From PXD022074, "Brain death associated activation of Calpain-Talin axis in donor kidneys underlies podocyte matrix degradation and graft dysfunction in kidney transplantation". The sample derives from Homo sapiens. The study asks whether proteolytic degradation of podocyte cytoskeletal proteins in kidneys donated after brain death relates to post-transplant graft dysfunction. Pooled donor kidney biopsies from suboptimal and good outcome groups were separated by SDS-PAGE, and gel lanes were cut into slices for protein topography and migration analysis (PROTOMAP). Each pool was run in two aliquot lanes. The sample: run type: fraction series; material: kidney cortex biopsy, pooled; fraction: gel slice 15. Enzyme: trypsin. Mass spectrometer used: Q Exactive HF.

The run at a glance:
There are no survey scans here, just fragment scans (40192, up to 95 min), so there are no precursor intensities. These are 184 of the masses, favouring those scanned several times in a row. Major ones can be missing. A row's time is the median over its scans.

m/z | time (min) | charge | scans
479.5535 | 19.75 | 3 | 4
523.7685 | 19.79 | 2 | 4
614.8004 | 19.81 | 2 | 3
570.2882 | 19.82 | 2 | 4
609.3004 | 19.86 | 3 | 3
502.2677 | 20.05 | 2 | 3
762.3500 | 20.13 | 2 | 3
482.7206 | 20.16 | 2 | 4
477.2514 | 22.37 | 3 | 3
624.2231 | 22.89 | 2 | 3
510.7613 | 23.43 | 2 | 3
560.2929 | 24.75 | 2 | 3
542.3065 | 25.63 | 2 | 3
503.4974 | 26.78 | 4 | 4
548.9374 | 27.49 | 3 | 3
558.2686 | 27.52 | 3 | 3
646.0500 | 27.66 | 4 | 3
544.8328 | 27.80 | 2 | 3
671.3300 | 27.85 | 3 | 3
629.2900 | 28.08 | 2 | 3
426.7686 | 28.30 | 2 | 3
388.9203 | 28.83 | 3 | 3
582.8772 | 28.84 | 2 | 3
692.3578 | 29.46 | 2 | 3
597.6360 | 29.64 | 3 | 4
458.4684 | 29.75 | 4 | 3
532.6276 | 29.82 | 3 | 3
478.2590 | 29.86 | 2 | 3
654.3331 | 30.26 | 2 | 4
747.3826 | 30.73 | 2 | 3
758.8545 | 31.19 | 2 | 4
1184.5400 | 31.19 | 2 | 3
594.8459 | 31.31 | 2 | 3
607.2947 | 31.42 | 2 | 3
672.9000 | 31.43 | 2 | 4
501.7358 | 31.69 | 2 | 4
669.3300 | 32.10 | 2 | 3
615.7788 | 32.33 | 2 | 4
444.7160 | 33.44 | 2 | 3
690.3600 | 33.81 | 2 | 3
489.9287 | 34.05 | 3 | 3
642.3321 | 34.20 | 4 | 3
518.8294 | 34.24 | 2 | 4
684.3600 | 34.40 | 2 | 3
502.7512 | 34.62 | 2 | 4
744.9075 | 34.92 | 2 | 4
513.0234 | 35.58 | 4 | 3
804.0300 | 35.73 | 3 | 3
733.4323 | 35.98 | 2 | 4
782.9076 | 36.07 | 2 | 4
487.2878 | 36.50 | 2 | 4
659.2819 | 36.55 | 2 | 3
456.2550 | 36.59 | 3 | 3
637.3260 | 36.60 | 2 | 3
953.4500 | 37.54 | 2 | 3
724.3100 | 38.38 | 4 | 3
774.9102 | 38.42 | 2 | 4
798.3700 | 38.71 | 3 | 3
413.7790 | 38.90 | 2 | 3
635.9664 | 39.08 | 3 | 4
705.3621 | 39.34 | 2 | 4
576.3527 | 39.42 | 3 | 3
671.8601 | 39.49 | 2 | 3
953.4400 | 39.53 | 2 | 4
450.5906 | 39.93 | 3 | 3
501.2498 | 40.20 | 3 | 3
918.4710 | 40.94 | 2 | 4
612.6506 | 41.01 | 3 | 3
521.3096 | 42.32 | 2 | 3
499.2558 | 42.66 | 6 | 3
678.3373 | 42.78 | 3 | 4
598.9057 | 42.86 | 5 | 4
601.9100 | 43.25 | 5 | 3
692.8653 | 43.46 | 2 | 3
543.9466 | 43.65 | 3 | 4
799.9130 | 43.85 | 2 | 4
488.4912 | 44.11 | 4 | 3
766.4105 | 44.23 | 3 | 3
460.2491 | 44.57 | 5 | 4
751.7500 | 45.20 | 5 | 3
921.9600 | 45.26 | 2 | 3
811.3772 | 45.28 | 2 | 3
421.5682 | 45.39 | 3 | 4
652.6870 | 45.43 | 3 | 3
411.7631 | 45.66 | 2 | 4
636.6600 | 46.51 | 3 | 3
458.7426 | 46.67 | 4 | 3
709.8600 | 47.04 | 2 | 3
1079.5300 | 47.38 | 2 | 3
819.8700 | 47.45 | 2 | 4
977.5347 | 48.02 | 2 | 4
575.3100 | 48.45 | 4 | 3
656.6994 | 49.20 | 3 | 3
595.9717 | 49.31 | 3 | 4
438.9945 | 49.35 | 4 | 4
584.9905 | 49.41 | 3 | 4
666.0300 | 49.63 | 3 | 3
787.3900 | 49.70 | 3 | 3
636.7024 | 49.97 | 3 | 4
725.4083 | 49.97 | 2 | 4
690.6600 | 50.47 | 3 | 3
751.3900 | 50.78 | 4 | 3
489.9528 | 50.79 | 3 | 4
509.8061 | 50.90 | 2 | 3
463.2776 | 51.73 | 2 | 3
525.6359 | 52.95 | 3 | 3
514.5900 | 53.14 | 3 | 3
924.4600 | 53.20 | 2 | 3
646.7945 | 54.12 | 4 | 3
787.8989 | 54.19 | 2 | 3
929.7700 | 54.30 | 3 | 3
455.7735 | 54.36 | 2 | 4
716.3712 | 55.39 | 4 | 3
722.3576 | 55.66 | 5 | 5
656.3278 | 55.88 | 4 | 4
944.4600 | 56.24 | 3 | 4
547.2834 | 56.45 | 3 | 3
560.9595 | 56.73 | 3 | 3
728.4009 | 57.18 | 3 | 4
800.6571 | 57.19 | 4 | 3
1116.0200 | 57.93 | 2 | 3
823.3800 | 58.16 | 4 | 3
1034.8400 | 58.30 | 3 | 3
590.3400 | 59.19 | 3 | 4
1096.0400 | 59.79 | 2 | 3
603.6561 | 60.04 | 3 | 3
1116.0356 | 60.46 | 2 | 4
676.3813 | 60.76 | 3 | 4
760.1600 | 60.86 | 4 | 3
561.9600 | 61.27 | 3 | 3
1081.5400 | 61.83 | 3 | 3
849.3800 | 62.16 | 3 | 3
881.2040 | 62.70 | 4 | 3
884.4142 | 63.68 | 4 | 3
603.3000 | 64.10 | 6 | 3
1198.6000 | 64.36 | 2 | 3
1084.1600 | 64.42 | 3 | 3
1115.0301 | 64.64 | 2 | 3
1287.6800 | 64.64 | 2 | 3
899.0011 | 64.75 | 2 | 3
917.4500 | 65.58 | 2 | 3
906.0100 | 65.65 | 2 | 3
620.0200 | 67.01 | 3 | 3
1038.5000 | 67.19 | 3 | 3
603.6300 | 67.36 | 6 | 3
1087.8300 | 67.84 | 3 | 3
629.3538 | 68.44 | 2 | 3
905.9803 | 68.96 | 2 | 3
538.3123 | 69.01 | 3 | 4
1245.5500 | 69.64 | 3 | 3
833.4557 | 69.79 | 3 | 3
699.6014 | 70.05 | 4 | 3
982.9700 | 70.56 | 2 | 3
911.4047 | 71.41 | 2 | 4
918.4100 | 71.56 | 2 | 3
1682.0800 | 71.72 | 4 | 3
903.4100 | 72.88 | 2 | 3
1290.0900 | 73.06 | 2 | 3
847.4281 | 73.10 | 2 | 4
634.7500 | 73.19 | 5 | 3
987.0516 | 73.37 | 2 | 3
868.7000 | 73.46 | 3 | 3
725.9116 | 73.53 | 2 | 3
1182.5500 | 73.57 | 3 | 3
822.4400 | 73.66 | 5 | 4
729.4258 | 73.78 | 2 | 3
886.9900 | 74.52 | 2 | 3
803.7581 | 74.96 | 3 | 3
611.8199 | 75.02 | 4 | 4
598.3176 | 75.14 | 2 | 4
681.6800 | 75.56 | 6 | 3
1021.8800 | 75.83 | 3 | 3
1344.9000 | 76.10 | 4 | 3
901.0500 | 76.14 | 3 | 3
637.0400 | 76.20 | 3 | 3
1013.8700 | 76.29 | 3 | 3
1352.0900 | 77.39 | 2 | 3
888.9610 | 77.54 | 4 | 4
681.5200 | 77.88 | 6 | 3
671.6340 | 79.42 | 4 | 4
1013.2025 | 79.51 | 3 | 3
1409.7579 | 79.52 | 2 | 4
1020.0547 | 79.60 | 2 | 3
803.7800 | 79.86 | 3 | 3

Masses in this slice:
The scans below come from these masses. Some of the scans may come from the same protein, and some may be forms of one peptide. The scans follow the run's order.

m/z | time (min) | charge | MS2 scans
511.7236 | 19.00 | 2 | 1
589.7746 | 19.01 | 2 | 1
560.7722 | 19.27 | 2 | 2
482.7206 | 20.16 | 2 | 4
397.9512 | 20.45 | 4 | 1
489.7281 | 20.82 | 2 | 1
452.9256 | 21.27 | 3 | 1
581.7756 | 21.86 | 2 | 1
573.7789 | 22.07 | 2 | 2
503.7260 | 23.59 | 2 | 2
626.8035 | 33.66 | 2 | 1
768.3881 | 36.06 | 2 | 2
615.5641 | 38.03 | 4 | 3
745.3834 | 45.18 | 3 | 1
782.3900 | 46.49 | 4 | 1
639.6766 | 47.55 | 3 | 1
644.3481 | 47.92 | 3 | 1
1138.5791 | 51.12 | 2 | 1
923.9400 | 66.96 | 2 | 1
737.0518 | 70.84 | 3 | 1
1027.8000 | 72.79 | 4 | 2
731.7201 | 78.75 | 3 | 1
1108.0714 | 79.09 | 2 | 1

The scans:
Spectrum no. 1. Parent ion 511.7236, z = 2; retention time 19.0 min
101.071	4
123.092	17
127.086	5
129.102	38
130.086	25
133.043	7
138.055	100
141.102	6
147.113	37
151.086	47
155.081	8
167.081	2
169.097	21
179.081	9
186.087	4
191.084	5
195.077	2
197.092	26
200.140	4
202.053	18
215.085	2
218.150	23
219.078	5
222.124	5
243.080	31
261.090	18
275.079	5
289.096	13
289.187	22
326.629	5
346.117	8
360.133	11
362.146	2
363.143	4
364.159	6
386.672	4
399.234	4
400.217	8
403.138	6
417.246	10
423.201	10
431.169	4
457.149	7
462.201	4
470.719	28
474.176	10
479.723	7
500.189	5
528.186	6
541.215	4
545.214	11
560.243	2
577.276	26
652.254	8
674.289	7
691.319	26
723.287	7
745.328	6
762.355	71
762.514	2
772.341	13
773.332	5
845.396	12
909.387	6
Rank 1: [Acetyl]-AM[Oxidation]ANC[Carbamidomethyl]QAAK
Confidence: 90%
Lower-ranked matches: none
Peak labels:
762.355: y7
129.102: y1-H2O
147.113: y1
243.080: b2-H2O
197.092: b2-CH4SO
691.319: y6
577.276: y5
130.086: y1-NH3
218.150: y2
289.187: y3
261.090: b2
845.396: y8-CH4SO
360.133: internal-C[Carbamidomethyl]QA
417.246: y4
474.176: internal-ANC[Carbamidomethyl]Q
400.217: y4-NH3
346.117: internal-ANC[Carbamidomethyl]
674.289: y6-NH3
479.723: precursor-CH4SO 2+
133.043: imm C(cam)
403.138: internal-NC[Carbamidomethyl]Q
909.387: y8
745.328: y7-NH3
431.169: internal-C[Carbamidomethyl]QAA
399.234: y4-H2O
200.140: y2-H2O
101.071: imm Q

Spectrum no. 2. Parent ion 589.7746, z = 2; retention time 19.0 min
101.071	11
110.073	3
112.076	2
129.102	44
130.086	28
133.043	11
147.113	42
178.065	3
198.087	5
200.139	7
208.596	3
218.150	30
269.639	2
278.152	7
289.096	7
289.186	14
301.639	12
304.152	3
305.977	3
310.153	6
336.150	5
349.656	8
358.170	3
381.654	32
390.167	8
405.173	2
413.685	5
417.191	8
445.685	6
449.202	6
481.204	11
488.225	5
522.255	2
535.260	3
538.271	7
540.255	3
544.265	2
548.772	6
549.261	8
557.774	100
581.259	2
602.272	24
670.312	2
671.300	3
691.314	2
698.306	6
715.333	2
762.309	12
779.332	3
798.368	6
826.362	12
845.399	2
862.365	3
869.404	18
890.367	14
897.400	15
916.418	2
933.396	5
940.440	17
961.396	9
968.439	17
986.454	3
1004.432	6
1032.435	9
Relative to scan 1, the neutral mass is about 156.10 Da heavier. Shared peaks include scan 1's y1, y2, y3 and y6. Moved by the same mass: that scan's b2 to 417.191 (b3 here).
Rank 1: [Acetyl]-RAM[Oxidation]ANC[Carbamidomethyl]QAAK
Confidence: 75%
Lower-ranked matches: none
Peak labels:
557.774: precursor-CH4SO 2+
129.102: y1-H2O
147.113: y1
381.654: b6 2+
218.150: y2
130.086: y1-NH3
602.272: b5
968.439: b9-CH4SO
897.400: b8-CH4SO
289.186: y3
890.367: b7
301.639: b5 2+
762.309: b6
826.362: b7-CH4SO
133.043: imm C(cam)
101.071: imm Q
481.204: b8 2+
1032.435: b9
961.396: b8
417.191: b3
200.139: y2-H2O
538.271: b5-CH4SO
698.306: b6-CH4SO
445.685: b7 2+
933.396: a8
488.225: b4
862.365: a7
581.259: precursor-NH3 2+
691.314: y6

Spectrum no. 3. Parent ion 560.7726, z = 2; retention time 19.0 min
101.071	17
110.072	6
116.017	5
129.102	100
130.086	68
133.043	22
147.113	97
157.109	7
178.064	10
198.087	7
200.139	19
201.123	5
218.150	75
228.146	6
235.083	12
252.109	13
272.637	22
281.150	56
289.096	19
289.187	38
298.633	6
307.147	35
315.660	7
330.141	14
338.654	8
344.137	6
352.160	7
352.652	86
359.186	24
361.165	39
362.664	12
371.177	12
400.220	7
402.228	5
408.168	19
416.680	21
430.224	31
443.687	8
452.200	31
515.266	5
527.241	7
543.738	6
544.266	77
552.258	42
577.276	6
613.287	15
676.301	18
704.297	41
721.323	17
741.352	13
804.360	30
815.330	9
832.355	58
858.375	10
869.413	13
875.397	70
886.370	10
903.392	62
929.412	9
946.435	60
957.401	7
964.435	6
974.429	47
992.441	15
Relative to scan 1, the neutral mass is about 98.10 Da heavier. Shared peaks include scan 1's y1, y2, y3 and y5. Shifted by that mass: scan 1's b2 to 359.186 (b3 here).
Rank 1: RAMANC[Carbamidomethyl]QAAK
Confidence: 99%
Lower-ranked matches: none
Peak labels:
129.102: y1-H2O
147.113: y1
352.652: b6 2+
544.266: b5
218.150: y2
875.397: a8
130.086: y1-NH3
903.392: b8
946.435: a9
832.355: b7
974.429: b9
552.258: precursor-NH3 2+
704.297: b6
289.187: y3
430.224: b4
452.200: b8 2+
804.360: a7
359.186: b3
133.043: imm C(cam)
272.637: b5 2+
416.680: b7 2+
408.168: b7-NH3 2+
289.096: internal-C[Carbamidomethyl]Q
200.139: y2-H2O
676.301: a6
101.071: imm Q
886.370: b8-NH3
815.330: b7-NH3
443.687: b8-NH3 2+
957.401: b9-NH3
527.241: b5-NH3
400.220: y4-NH3
228.146: b2
344.137: b6-NH3 2+
964.435: y9
577.276: y5
201.123: y2-NH3
402.228: a4

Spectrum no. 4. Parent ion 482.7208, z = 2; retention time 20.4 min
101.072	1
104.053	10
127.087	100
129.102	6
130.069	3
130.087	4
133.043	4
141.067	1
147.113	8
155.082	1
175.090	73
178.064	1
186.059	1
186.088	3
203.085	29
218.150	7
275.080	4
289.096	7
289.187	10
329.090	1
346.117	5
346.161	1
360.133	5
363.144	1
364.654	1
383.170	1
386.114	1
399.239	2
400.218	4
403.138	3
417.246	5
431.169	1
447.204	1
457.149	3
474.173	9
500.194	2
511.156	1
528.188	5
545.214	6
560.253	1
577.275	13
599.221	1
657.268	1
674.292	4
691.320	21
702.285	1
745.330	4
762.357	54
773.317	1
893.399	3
Relative to scan 3, the neutral mass is about 156.10 Da lighter. The peaks in common include that scan's y1, y2, y3 and y5. Shifted by that mass: that scan's b3 to 203.085 (b2 here).
Rank 1: AMANC[Carbamidomethyl]QAAK
Confidence: 99%
Lower-ranked matches: none
Peak labels:
175.090: a2
762.357: y7
203.085: b2
691.320: y6
577.275: y5
104.053: imm M
289.187: y3
147.113: y1
289.096: internal-C[Carbamidomethyl]Q
218.150: y2
129.102: y1-H2O
417.246: y4
360.133: internal-C[Carbamidomethyl]QA
346.117: internal-ANC[Carbamidomethyl]
400.218: y4-NH3
745.330: y7-NH3
674.292: y6-NH3
133.043: imm C(cam)
130.087: y1-NH3
275.080: internal-NC[Carbamidomethyl]
186.088: internal-AN
403.138: internal-NC[Carbamidomethyl]Q
893.399: y8
560.253: y5-NH3
346.161: y6 2+
431.169: internal-C[Carbamidomethyl]QAA
101.072: imm Q
447.204: y8 2+

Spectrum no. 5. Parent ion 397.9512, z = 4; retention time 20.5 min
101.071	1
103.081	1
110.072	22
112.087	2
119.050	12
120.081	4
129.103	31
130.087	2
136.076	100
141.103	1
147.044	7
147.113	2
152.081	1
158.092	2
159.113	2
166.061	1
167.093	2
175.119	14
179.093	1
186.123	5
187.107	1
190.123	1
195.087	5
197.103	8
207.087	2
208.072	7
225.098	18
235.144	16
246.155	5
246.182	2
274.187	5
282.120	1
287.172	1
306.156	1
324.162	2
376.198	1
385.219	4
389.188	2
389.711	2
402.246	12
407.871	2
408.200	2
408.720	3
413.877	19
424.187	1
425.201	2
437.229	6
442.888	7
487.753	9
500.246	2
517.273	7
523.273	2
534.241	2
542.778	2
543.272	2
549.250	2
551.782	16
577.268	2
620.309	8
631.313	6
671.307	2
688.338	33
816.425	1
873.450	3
Rank 1: YVSHGATGKGNDQVR
Confidence: 99%
Lower-ranked matches: none
Peak labels:
136.076: imm Y
688.338: y6
110.072: imm H
413.877: y12 3+
225.098: internal-SH
235.144: a2
551.782: y11 2+
175.119: y1
402.246: y3
487.753: y9 2+
197.103: internal-SH-CO
620.309: y12 2+
517.273: y4
442.888: y13 3+
437.229: y8 2+
631.313: y5
195.087: internal-HG
186.123: internal-GK
274.187: y2
385.219: y3-NH3
408.720: y7 2+
873.450: y8
543.272: y11-NH3 2+
207.087: internal-SH-H2O
158.092: y1-NH3
542.778: y11-H2O 2+
500.246: y4-NH3
112.087: imm R-NH3
523.273: y10 2+
167.093: internal-HG-CO
159.113: internal-VS-CO
671.307: y6-NH3
282.120: internal-SHG
101.071: imm Q
816.425: y7
187.107: internal-VS
287.172: internal-TGK

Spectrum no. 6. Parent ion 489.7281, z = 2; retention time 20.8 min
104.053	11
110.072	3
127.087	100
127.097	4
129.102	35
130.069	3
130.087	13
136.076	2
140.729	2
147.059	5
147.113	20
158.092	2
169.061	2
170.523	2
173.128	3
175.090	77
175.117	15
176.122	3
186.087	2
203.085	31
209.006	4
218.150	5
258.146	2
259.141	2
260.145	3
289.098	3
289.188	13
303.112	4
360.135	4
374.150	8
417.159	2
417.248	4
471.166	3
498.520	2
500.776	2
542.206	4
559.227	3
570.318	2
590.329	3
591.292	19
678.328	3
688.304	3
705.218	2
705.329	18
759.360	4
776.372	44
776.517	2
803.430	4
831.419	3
Compared with scan 4, this peptide measures about 14.01 Da heavier. Recurring here: scan 4's b2, y1, y2, y3 and y4. Moved by the same mass: that scan's y5 to 591.292, y6 to 705.329, y7 to 776.372.
Rank 1: AMANC[Propionamide]QAAK
Confidence: 90%
Lower-ranked matches: none
Peak labels:
175.090: a2
776.372: y7
129.102: y1-H2O
203.085: b2
147.113: y1
591.292: y5
705.329: y6
289.188: y3
130.087: y1-NH3
104.053: imm M
374.150: internal-C[Propionamide]QA
218.150: y2
417.248: y4
360.135: internal-ANC[Propionamide]
303.112: internal-C[Propionamide]Q
289.098: internal-NC[Propionamide]
688.304: y6-NH3
158.092: internal-AN-CO
186.087: internal-AN

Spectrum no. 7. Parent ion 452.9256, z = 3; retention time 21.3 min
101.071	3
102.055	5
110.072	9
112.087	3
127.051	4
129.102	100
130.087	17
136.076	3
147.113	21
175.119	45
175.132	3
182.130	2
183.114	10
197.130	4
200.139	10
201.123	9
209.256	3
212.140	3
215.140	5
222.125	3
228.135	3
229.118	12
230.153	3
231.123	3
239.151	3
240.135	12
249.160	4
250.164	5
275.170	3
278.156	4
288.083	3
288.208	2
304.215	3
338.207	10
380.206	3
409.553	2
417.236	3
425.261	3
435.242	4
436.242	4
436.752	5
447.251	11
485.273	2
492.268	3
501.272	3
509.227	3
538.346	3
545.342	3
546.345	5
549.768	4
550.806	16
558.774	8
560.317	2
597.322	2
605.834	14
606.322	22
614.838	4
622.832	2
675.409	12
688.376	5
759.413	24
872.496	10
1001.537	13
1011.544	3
Rank 1: KQVEIAQREGAK
Confidence: 99%
Lower-ranked matches: none
Peak labels:
129.102: y1-H2O
759.413: y7
606.322: y11-NH3 2+
147.113: y1
130.087: y1-NH3
550.806: y10 2+
605.834: b11 2+
1001.537: y9
240.135: b2-NH3
447.251: precursor-NH3 3+
200.139: y2-H2O
872.496: y8
201.123: y2-NH3
102.055: imm E
688.376: y6
436.752: y8 2+
614.838: y11 2+
501.272: y9 2+
239.151: b2-H2O
275.170: y3
101.071: imm Q
492.268: y9-H2O 2+
380.206: y7 2+
112.087: imm R-NH3
485.273: b4
597.322: b11-NH3 2+
560.317: y5

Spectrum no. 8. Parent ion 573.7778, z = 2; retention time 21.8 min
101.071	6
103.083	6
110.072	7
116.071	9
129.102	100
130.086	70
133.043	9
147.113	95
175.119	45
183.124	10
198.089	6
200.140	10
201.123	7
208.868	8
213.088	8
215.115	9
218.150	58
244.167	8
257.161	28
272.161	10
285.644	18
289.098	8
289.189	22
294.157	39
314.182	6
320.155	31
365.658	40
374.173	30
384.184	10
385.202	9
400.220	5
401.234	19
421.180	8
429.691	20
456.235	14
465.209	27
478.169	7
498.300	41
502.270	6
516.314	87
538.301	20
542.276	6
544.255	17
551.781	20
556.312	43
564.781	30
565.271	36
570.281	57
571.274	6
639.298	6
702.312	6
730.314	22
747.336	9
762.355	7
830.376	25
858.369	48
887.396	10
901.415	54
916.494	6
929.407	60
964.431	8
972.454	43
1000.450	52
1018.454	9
Relative to scan 3, the neutral mass is about 26.01 Da heavier. The peaks in common include that scan's y1, y2, y3 and y9. Moved by the same mass, divided by the ion's charge: that scan's b3 to 385.202, b4 to 456.235, b5 to 570.281, b5 2+ to 285.644, b6 to 730.314.
Rank 1: [Delta:H(2)C(2)]-RAMANC[Carbamidomethyl]QAAK
Confidence: 85%
Lower-ranked matches: none
Peak labels:
129.102: y1-H2O
147.113: y1
130.086: y1-NH3
929.407: b8
218.150: y2
570.281: b5
901.415: a8
1000.450: b9
858.369: b7
972.454: a9
365.658: b6 2+
565.271: precursor-NH3 2+
564.781: precursor-H2O 2+
465.209: b8 2+
830.376: a7
730.314: b6
289.189: y3
429.691: b7 2+
285.644: b5 2+
456.235: b4
200.140: y2-H2O
183.124: b1
272.161: y3-NH3
133.043: imm C(cam)
385.202: b3
964.431: y9
421.180: b7-NH3 2+
289.098: internal-C[Carbamidomethyl]Q
201.123: y2-NH3
762.355: y7
101.071: imm Q
400.220: y4-NH3

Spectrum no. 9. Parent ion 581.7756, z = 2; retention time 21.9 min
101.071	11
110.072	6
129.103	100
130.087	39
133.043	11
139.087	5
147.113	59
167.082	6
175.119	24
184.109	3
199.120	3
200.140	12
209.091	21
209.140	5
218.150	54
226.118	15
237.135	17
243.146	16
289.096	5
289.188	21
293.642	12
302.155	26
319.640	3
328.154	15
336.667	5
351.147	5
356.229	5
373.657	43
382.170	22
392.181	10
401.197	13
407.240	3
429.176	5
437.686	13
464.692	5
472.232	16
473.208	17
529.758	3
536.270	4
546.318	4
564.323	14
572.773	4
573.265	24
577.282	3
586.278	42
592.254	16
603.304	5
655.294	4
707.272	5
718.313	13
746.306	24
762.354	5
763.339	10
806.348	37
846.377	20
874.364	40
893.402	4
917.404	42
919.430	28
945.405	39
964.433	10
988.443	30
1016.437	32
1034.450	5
Compared with scan 3, the neutral mass is about 42.01 Da heavier. Shared peaks include scan 3's y1, y2, y3, y5 and y9. Moved by the same mass, divided by the ion's charge: scan 3's b3 to 401.197, b4 to 472.232, b5 to 586.278, b5 2+ to 293.642, b6 to 746.306.
Rank 1: [Acetyl]-RAMANC[Carbamidomethyl]QAAK
Confidence: 90%
Lower-ranked matches: none
Peak labels:
129.103: y1-H2O
147.113: y1
218.150: y2
373.657: b6 2+
917.404: a8
586.278: b5
874.364: b7
130.087: y1-NH3
945.405: b8
1016.437: b9
988.443: a9
573.265: precursor-NH3 2+
746.306: b6
289.188: y3
473.208: b8 2+
472.232: b4
718.313: a6
437.686: b7 2+
401.197: b3
200.140: y2-H2O
293.642: b5 2+
101.071: imm Q
133.043: imm C(cam)
964.433: y9
762.354: y7
429.176: b7-NH3 2+
289.096: internal-C[Carbamidomethyl]Q
464.692: b8-NH3 2+
893.402: y8
572.773: precursor-H2O 2+
199.120: b1
577.282: y5

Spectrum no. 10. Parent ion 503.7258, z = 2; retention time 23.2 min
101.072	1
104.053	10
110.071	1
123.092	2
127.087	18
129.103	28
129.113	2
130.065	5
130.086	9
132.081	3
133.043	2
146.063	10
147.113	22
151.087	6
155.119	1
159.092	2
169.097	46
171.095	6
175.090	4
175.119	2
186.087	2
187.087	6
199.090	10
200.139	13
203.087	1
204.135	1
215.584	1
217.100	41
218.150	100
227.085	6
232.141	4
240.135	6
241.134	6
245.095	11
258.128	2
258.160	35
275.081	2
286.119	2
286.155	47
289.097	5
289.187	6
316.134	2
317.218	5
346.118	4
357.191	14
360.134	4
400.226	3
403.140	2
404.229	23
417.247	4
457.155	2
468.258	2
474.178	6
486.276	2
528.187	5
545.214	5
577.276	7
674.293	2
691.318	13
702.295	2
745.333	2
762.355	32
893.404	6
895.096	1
Compared with scan 1, this peptide measures about 16.00 Da lighter. Recurring here: that scan's y1, y2, y3, y4, y5, y6 and y7. Moved by the same mass: that scan's b2 to 245.095, y8 to 893.404.
Rank 1: [Acetyl]-AMANC[Carbamidomethyl]QAAK
Confidence: 90%
Lower-ranked matches: none
Peak labels:
218.150: y2
217.100: a2
762.355: y7
129.103: y1-H2O
147.113: y1
200.139: y2-H2O
691.318: y6
245.095: b2
104.053: imm M
130.086: y1-NH3
577.276: y5
227.085: b2-H2O
289.187: y3
893.404: y8
474.178: internal-ANC[Carbamidomethyl]Q
289.097: internal-C[Carbamidomethyl]Q
346.118: internal-ANC[Carbamidomethyl]
417.247: y4
360.134: internal-C[Carbamidomethyl]QA
175.090: internal-MA-CO
400.226: y4-NH3
403.140: internal-NC[Carbamidomethyl]Q
133.043: imm C(cam)
186.087: internal-AN
275.081: internal-NC[Carbamidomethyl]
674.293: y6-NH3
745.333: y7-NH3
316.134: b3
203.087: internal-MA
101.072: imm Q

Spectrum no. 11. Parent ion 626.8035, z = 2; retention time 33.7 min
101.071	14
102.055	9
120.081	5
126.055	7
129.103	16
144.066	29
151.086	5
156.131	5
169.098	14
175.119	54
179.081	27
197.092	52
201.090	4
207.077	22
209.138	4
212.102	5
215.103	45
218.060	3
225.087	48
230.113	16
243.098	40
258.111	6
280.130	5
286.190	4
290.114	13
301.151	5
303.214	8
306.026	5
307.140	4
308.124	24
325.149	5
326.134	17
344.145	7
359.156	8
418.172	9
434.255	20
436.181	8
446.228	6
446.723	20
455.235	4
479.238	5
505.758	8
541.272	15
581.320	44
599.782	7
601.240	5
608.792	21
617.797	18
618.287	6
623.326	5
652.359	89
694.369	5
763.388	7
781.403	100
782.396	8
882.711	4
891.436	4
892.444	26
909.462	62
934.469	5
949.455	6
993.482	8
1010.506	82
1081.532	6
Rank 1: [Acetyl]-EATQEAFMKR
Confidence: 85%
Lower-ranked matches: none
Peak labels:
781.403: y6
652.359: y5
1010.506: y8
909.462: y7
175.119: y1
225.087: b2-H2O
215.103: a2
581.320: y4
243.098: b2
144.066: a1
892.444: y7-NH3
434.255: y3
446.723: y7-NH3 2+
617.797: precursor-H2O 2+
326.134: b3-H2O
230.113: internal-TQ
541.272: y9 2+
101.071: imm Q
102.055: imm E
505.758: y8 2+
303.214: y2
359.156: internal-TQE
993.482: y8-NH3
763.388: y6-H2O
344.145: b3
618.287: precursor-NH3 2+
446.228: y7-H2O 2+
258.111: internal-QE
1081.532: y9
120.081: imm F
601.240: b5
301.151: internal-ATQ
212.102: internal-TQ-H2O
455.235: y7 2+
286.190: y2-NH3

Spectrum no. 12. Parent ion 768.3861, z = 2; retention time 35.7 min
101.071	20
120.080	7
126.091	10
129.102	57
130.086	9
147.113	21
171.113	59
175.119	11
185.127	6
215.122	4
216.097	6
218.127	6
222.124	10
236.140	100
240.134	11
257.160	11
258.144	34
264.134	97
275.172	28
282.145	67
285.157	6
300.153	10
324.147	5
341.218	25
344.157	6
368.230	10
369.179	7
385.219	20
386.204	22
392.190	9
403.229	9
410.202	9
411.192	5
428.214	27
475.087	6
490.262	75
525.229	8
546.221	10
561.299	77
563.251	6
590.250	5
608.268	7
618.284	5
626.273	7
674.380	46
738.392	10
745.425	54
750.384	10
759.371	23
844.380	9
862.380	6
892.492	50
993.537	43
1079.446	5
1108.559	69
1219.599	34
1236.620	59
Rank 1: [Acetyl]-EKQDTFALASQQK
Confidence: 85%
Lower-ranked matches: none
Peak labels:
561.299: y5
490.262: y4
1108.559: y10
282.145: b2-H2O
1236.620: y11
129.102: y1-H2O
745.425: y7
892.492: y8
674.380: y6
993.537: y9
258.144: y2-NH3
1219.599: y11-NH3
275.172: y2
428.214: b3
386.204: y3-NH3
147.113: y1
385.219: y3-H2O
101.071: imm Q
257.160: y2-H2O
300.153: b2
130.086: y1-NH3
403.229: y3
410.202: b3-H2O
844.380: b7-H2O
525.229: b4-H2O
120.080: imm F
626.273: b5-H2O
216.097: internal-SQ
344.157: internal-SQQ
185.127: internal-AL
411.192: b3-NH3

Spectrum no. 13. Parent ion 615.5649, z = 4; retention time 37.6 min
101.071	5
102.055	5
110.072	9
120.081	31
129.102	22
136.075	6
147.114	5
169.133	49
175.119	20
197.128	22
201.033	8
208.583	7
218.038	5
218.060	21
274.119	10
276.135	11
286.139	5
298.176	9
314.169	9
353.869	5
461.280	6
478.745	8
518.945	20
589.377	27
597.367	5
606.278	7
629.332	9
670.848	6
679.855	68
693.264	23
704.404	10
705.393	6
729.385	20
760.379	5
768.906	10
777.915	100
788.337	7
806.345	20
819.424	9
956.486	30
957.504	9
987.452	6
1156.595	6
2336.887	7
Rank 1: GC[Carbamidomethyl]FQAEIVPVTTTVHDDKGTKR
Confidence: 99%
Lower-ranked matches: none
Peak labels:
777.915: y14 2+
679.855: y12 2+
120.081: imm F
956.486: y8
589.377: y5
693.264: b6
197.128: y5 3+
218.060: b2
729.385: y13 2+
806.345: b7
518.945: y14 3+
175.119: y1
276.135: internal-FQ
768.906: y14-H2O 2+
704.404: y6
110.072: imm H
819.424: y7
298.176: internal-PVT
629.332: y11 2+
314.169: internal-AEI
478.745: y8 2+
788.337: b7-H2O
1156.595: y10
670.848: y12-H2O 2+
461.280: y4
101.071: imm Q
102.055: imm E

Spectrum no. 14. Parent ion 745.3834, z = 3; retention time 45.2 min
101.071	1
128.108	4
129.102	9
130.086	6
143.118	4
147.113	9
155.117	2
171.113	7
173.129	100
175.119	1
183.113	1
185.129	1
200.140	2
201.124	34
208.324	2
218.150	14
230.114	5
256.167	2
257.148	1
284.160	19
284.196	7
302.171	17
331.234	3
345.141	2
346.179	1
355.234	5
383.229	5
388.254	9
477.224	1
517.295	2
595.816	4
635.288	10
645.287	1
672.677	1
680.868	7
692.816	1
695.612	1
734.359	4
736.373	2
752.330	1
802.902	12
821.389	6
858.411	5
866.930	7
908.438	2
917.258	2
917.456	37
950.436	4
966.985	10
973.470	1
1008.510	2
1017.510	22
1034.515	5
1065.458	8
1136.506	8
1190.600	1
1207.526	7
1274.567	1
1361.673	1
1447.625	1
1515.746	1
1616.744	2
Rank 1: SITVTQDEGIRPSTTMEGLAK
Confidence: 99%
Lower-ranked matches: none
Peak labels:
173.129: a2
917.456: y17 2+
201.124: b2
1017.510: y19 2+
284.160: b3-H2O
302.171: b3
218.150: y2
802.902: y15 2+
966.985: y18 2+
129.102: y1-H2O
147.113: y1
388.254: y4
866.930: y16 2+
680.868: y13 2+
130.086: y1-NH3
383.229: b4-H2O
858.411: y16-NH3 2+
1034.515: y10
230.114: internal-TQ
595.816: y11 2+
331.234: y3
200.140: y2-H2O
1008.510: y19-H2O 2+
908.438: y17-H2O 2+
345.141: internal-TQD
517.295: y5
736.373: y14-H2O 2+
1190.600: y11
183.113: b2-H2O
101.071: imm Q
185.129: internal-LA
Probable second peptide in the scan: GILAADESVGTMGNR (2+), giving b2 171.113, y1 175.119, b3 284.196, b4 355.234, y4 477.224, y7 734.359, y8 821.389, y9 950.436, y10 1065.458, y11 1136.506

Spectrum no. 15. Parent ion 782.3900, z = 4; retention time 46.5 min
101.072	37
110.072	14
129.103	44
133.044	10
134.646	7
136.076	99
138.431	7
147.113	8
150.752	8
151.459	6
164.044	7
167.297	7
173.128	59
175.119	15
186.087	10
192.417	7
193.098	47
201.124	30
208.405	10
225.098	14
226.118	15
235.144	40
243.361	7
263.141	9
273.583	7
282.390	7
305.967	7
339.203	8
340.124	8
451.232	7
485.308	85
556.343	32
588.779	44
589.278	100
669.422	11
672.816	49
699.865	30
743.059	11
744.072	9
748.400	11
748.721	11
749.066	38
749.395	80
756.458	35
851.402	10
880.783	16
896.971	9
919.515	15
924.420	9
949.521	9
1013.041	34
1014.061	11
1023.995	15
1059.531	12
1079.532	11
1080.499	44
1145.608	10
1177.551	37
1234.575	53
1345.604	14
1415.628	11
Rank 1: YVSHGATGKGNDQVRFELSC[Carbamidomethyl]YSLAPQIK via the M+1 peak
Confidence: 80%
Lower-ranked matches: YVSHGATGKGN[Deamidated]DQVRFELSC[Carbamidomethyl]YSLAPQIK (confidence 5%)
Peak labels, assuming the first:
136.076: imm Y
485.308: y4
129.103: y1-H2O
235.144: a2
101.072: imm Q
756.458: y7
556.343: y5
1023.995: b19 2+
919.515: y8
110.072: imm H
669.422: y6
133.044: imm C(cam)
263.141: b2
896.971: y15-H2O 2+
339.203: internal-PQI
147.113: y1
451.232: b9 2+

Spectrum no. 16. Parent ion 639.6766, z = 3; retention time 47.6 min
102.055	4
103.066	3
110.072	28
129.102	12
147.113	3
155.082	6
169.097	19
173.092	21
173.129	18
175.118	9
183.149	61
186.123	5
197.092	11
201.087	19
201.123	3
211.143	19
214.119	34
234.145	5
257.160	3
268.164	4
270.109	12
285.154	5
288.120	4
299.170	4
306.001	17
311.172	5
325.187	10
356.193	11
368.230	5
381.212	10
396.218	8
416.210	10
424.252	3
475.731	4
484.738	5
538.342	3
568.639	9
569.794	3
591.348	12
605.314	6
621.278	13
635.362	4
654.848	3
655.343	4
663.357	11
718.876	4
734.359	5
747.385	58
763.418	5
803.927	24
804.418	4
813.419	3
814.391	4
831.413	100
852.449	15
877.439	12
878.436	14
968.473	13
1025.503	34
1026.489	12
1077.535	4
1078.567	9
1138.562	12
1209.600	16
Rank 1: VNPLGGAVALGHPLGC[Carbamidomethyl]TGAR
Confidence: 99%
Lower-ranked matches: none
Peak labels:
831.413: y8
183.149: internal-PL-CO
747.385: y16 2+
214.119: b2
1025.503: y10
110.072: imm H
803.927: y17 2+
211.143: internal-PL
1209.600: y12
852.449: y18 2+
968.473: y9
621.278: y6
1138.562: y11
197.092: b2-NH3
325.187: internal-NPL
416.210: y8 2+
175.118: y1
568.639: y18 3+
605.314: y12 2+
734.359: y7
186.123: a2
484.738: y9 2+
285.154: internal-GGAV
311.172: b3
718.876: y15 2+
299.170: internal-LGGA
475.731: y9-H2O 2+
814.391: y8-NH3
268.164: internal-PLG
424.252: b4
654.848: y13 2+
813.419: y8-H2O
569.794: y11 2+

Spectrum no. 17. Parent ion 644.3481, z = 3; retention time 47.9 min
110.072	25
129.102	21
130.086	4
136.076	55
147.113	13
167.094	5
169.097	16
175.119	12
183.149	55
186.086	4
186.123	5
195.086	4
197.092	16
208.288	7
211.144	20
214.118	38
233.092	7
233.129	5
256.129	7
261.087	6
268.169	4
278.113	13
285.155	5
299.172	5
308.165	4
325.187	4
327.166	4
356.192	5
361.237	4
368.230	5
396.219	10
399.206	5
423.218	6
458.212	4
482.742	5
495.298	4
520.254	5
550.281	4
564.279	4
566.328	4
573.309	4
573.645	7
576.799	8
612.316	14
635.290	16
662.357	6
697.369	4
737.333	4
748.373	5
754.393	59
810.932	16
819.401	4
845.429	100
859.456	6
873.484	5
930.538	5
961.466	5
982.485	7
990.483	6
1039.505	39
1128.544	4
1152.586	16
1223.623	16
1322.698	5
Compared with scan 16, the neutral mass is about 14.01 Da heavier. The peaks in common include scan 16's b2 and y1. Moved by the same mass, divided by the ion's charge: scan 16's y6 to 635.290, y7 to 748.373, y8 to 845.429, y8 2+ to 423.218, y9 to 982.485.
Rank 1: VNPLGGAVALGHPLGC[Propionamide]TGAR
Confidence: 70%
Lower-ranked matches: none
Peak labels:
845.429: y8
754.393: y16 2+
183.149: internal-PL-CO
1039.505: y10
214.118: b2
110.072: imm H
211.144: internal-PL
810.932: y17 2+
1152.586: y11
197.092: b2-NH3
635.290: y6
1223.623: y12
612.316: y12 2+
175.119: y1
576.799: y11 2+
982.485: y9
573.645: y18 3+ isotope
423.218: y8 2+
859.456: y18 2+
299.172: internal-LGGA
748.373: y7
285.155: internal-GGAV
520.254: y10 2+
167.094: internal-GH-CO
482.742: y9-H2O 2+
1322.698: y13
186.123: a2
697.369: y14 2+
186.086: internal-GGA
573.309: y18 3+
325.187: internal-NPL
195.086: internal-GH

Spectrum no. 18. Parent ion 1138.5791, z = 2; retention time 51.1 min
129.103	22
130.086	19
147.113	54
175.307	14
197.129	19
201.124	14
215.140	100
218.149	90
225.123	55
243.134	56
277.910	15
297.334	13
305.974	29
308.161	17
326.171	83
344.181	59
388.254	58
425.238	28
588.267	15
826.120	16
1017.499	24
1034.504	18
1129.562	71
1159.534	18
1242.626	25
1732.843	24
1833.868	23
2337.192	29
Rank 1: [Acetyl]-SITVTQDEGIRPSTTMEGLAK
Confidence: 40%
Lower-ranked matches: none
Peak labels:
215.140: a2
218.149: y2
326.171: b3-H2O
1129.562: precursor-H2O 2+
344.181: b3
388.254: y4
243.134: b2
225.123: b2-H2O
147.113: y1
425.238: b4-H2O
1242.626: b11
1732.843: y16
1017.499: y19 2+
1833.868: y17
129.103: y1-H2O
130.086: y1-NH3
1034.504: y10
201.124: y2-NH3

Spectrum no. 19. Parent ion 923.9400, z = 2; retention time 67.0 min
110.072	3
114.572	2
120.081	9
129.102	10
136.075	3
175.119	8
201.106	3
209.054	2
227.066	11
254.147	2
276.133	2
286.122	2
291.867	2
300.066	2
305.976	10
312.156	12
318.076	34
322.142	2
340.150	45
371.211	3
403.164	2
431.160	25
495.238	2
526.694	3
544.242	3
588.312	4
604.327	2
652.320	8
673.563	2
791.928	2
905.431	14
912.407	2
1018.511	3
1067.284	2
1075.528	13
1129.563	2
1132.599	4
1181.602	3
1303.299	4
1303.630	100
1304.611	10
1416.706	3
Rank 1: [Acetyl]-DC[Carbamidomethyl]LIPMGITSENVAER
Confidence: 85%
Lower-ranked matches: none
Peak labels:
1303.630: y12
318.076: b2
431.160: b3
905.431: y8
1075.528: y10
175.119: y1
652.320: y12 2+
588.312: y5
1416.706: y13
1018.511: y9
544.242: b4
403.164: a3
286.122: internal-PMG
300.066: b2-H2O

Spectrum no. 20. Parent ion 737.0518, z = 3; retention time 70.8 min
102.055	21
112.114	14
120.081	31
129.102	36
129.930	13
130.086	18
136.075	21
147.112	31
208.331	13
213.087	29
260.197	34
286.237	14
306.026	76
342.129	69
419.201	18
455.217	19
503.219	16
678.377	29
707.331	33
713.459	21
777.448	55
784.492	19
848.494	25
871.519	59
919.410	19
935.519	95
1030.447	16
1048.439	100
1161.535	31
Rank 1: GGFKDTTPDELLSAVM[Oxidation]TAVLK
Confidence: 99%
Lower-ranked matches: none
Peak labels:
1048.439: b10
935.519: y9
342.129: internal-PDE
871.519: y9-CH4SO
777.448: y7
129.102: y1-H2O
260.197: y2
707.331: b7
120.081: imm F
1161.535: b11
147.112: y1
678.377: y6
213.087: internal-PD
848.494: y8
102.055: imm E
784.492: y8-CH4SO
919.410: b9
130.086: y1-NH3
1030.447: b10-H2O

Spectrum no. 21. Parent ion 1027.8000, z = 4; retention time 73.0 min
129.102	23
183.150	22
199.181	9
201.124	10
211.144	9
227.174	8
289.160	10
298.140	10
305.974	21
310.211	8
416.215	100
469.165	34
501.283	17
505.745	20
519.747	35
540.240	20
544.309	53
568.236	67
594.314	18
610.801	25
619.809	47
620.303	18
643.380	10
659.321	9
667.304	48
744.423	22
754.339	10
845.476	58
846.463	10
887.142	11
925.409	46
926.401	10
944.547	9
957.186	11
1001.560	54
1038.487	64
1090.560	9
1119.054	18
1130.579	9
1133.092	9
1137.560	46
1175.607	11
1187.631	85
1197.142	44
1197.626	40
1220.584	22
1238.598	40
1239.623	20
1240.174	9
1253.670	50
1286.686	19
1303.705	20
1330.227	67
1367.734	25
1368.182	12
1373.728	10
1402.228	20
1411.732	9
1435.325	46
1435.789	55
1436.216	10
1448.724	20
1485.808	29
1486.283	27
Rank 1: GIVQNLHSM[Oxidation]LPIQQLQEWGVERVMGSGSALSRNDVLK via the M+2 peak
Confidence: 45%
Lower-ranked matches: GIVQNLHSMLPIQQLQEWGVERVM[Oxidation]GSGSALSRNDVLK via the M+2 peak (confidence 10%)
Peak labels, assuming the first:
129.102: y1-H2O
744.423: y6
1303.705: y13
1402.228: b24 2+
1286.686: y13-NH3
887.142: y24 3+
944.547: y8

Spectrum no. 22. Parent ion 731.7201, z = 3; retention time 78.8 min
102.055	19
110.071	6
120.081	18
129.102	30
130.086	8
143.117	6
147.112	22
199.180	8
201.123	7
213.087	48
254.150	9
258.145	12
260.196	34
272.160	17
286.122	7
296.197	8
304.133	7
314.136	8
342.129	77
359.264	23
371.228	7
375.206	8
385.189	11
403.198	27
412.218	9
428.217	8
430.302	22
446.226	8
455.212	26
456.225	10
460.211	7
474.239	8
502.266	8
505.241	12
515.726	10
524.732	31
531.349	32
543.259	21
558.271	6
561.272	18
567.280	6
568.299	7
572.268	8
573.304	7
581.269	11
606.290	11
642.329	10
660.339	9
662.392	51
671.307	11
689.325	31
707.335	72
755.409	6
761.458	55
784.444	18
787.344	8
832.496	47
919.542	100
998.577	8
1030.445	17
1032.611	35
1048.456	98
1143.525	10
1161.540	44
Against scan 20, the neutral mass is about 16.00 Da lighter. Recurring here: scan 20's b7, b10, b11, y1 and y2. Moved by the same mass: that scan's y6 to 662.392, y7 to 761.458, y8 to 832.496.
Rank 1: GGFKDTTPDELLSAVMTAVLK
Confidence: 99%
Lower-ranked matches: none
Peak labels:
1048.456: b10
342.129: internal-PDE
707.335: b7
761.458: y7
662.392: y6
213.087: internal-PD
832.496: y8
1161.540: b11
1032.611: y10
260.196: y2
531.349: y5
524.732: b10 2+
689.325: b7-H2O
129.102: y1-H2O
403.198: internal-AVMT
455.212: internal-PDEL
359.264: y3
147.112: y1
430.302: y4
102.055: imm E
120.081: imm F
272.160: internal-LSA
1030.445: b10-H2O
505.241: b5
258.145: internal-SAV
581.269: b11 2+
606.290: b6
515.726: b10-H2O 2+
1143.525: b11-H2O
254.150: internal-LSA-H2O
130.086: y1-NH3
446.226: internal-KDTT
314.136: internal-TPD
572.268: b11-H2O 2+
286.122: internal-MTA-H2O
460.211: b9 2+
201.123: internal-LS
568.299: internal-PDELL
371.228: internal-LSAV
304.133: internal-MTA

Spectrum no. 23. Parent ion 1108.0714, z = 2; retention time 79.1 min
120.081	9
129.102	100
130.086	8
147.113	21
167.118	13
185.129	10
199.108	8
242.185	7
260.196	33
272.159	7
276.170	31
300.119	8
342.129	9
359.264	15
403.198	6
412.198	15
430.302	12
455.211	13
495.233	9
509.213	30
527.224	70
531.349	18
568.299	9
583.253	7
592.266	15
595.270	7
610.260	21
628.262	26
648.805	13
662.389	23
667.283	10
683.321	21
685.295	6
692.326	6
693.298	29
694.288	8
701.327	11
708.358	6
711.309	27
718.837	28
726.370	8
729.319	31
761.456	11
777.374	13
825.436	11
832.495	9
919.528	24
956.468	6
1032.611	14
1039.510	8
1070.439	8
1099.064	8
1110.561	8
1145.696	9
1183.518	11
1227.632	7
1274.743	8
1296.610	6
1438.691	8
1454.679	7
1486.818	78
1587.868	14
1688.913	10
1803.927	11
Rank 1: no confident match

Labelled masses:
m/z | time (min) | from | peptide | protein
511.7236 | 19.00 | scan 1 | [Acetyl]-AM[Oxidation]ANC[Carbamidomethyl]QAAK | ALDOB
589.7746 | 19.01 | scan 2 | [Acetyl]-RAM[Oxidation]ANC[Carbamidomethyl]QAAK (uncertain) | ALDOB, if the peptide is right
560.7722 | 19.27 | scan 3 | RAMANC[Carbamidomethyl]QAAK | ALDOB
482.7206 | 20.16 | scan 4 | AMANC[Carbamidomethyl]QAAK | ALDOB
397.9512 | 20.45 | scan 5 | YVSHGATGKGNDQVR | ASS1
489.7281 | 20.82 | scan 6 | AMANC[Propionamide]QAAK | ALDOB
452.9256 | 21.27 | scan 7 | KQVEIAQREGAK | ASS1
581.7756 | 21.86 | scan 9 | [Acetyl]-RAMANC[Carbamidomethyl]QAAK | ALDOB
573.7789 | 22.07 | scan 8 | [Delta:H(2)C(2)]-RAMANC[Carbamidomethyl]QAAK | ALDOB
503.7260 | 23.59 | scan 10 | [Acetyl]-AMANC[Carbamidomethyl]QAAK | ALDOB
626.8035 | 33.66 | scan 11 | [Acetyl]-EATQEAFMKR | ALDOB
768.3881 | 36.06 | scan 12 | [Acetyl]-EKQDTFALASQQK | ACAA1
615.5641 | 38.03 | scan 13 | GC[Carbamidomethyl]FQAEIVPVTTTVHDDKGTKR | ACAA1
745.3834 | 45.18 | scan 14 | SITVTQDEGIRPSTTMEGLAK | ACAA1
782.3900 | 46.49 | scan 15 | YVSHGATGKGNDQVRFELSC[Carbamidomethyl]YSLAPQIK via the M+1 peak (uncertain) | ASS1
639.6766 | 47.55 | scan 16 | VNPLGGAVALGHPLGC[Carbamidomethyl]TGAR | ACAA1
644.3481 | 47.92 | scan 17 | VNPLGGAVALGHPLGC[Propionamide]TGAR (uncertain) | ACAA1, if the peptide is right
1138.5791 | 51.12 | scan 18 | [Acetyl]-SITVTQDEGIRPSTTMEGLAK (only a guess) | ACAA1, if the peptide is right
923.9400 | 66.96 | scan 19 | [Acetyl]-DC[Carbamidomethyl]LIPMGITSENVAER | ACAA1
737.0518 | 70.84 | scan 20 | GGFKDTTPDELLSAVM[Oxidation]TAVLK | ACAA1
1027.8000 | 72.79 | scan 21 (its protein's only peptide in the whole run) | GIVQNLHSM[Oxidation]LPIQQLQEWGVERVMGSGSALSRNDVLK via the M+2 peak (only a guess) | SHPK, if the peptide is right (rests on one peptide)
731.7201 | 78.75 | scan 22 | GGFKDTTPDELLSAVMTAVLK | ACAA1
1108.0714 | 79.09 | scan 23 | not assigned | -

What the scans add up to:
- Scans 1, 3, 4, 6, 8, 9, 10 and 11: 3 peptides of Fructose-bisphosphate aldolase B (ALDOB, P05062). These scans cover residues 322-340 of its 364 residues. Scan 2 may belong here too.
- Scans 5, 7 and 15: 3 peptides of Argininosuccinate synthase (ASS1, P00966). These scans cover residues 101-140 of its 412 residues.
- Scans 12, 13, 14, 16, 19, 20 and 22: 6 peptides of 3-ketoacyl-CoA thiolase, peroxisomal (ACAA1, P09110). These scans cover residues 54-74, 176-191, 197-209, 217-259 and 366-385 of its 424 residues. Scans 17 and 18 may belong here too.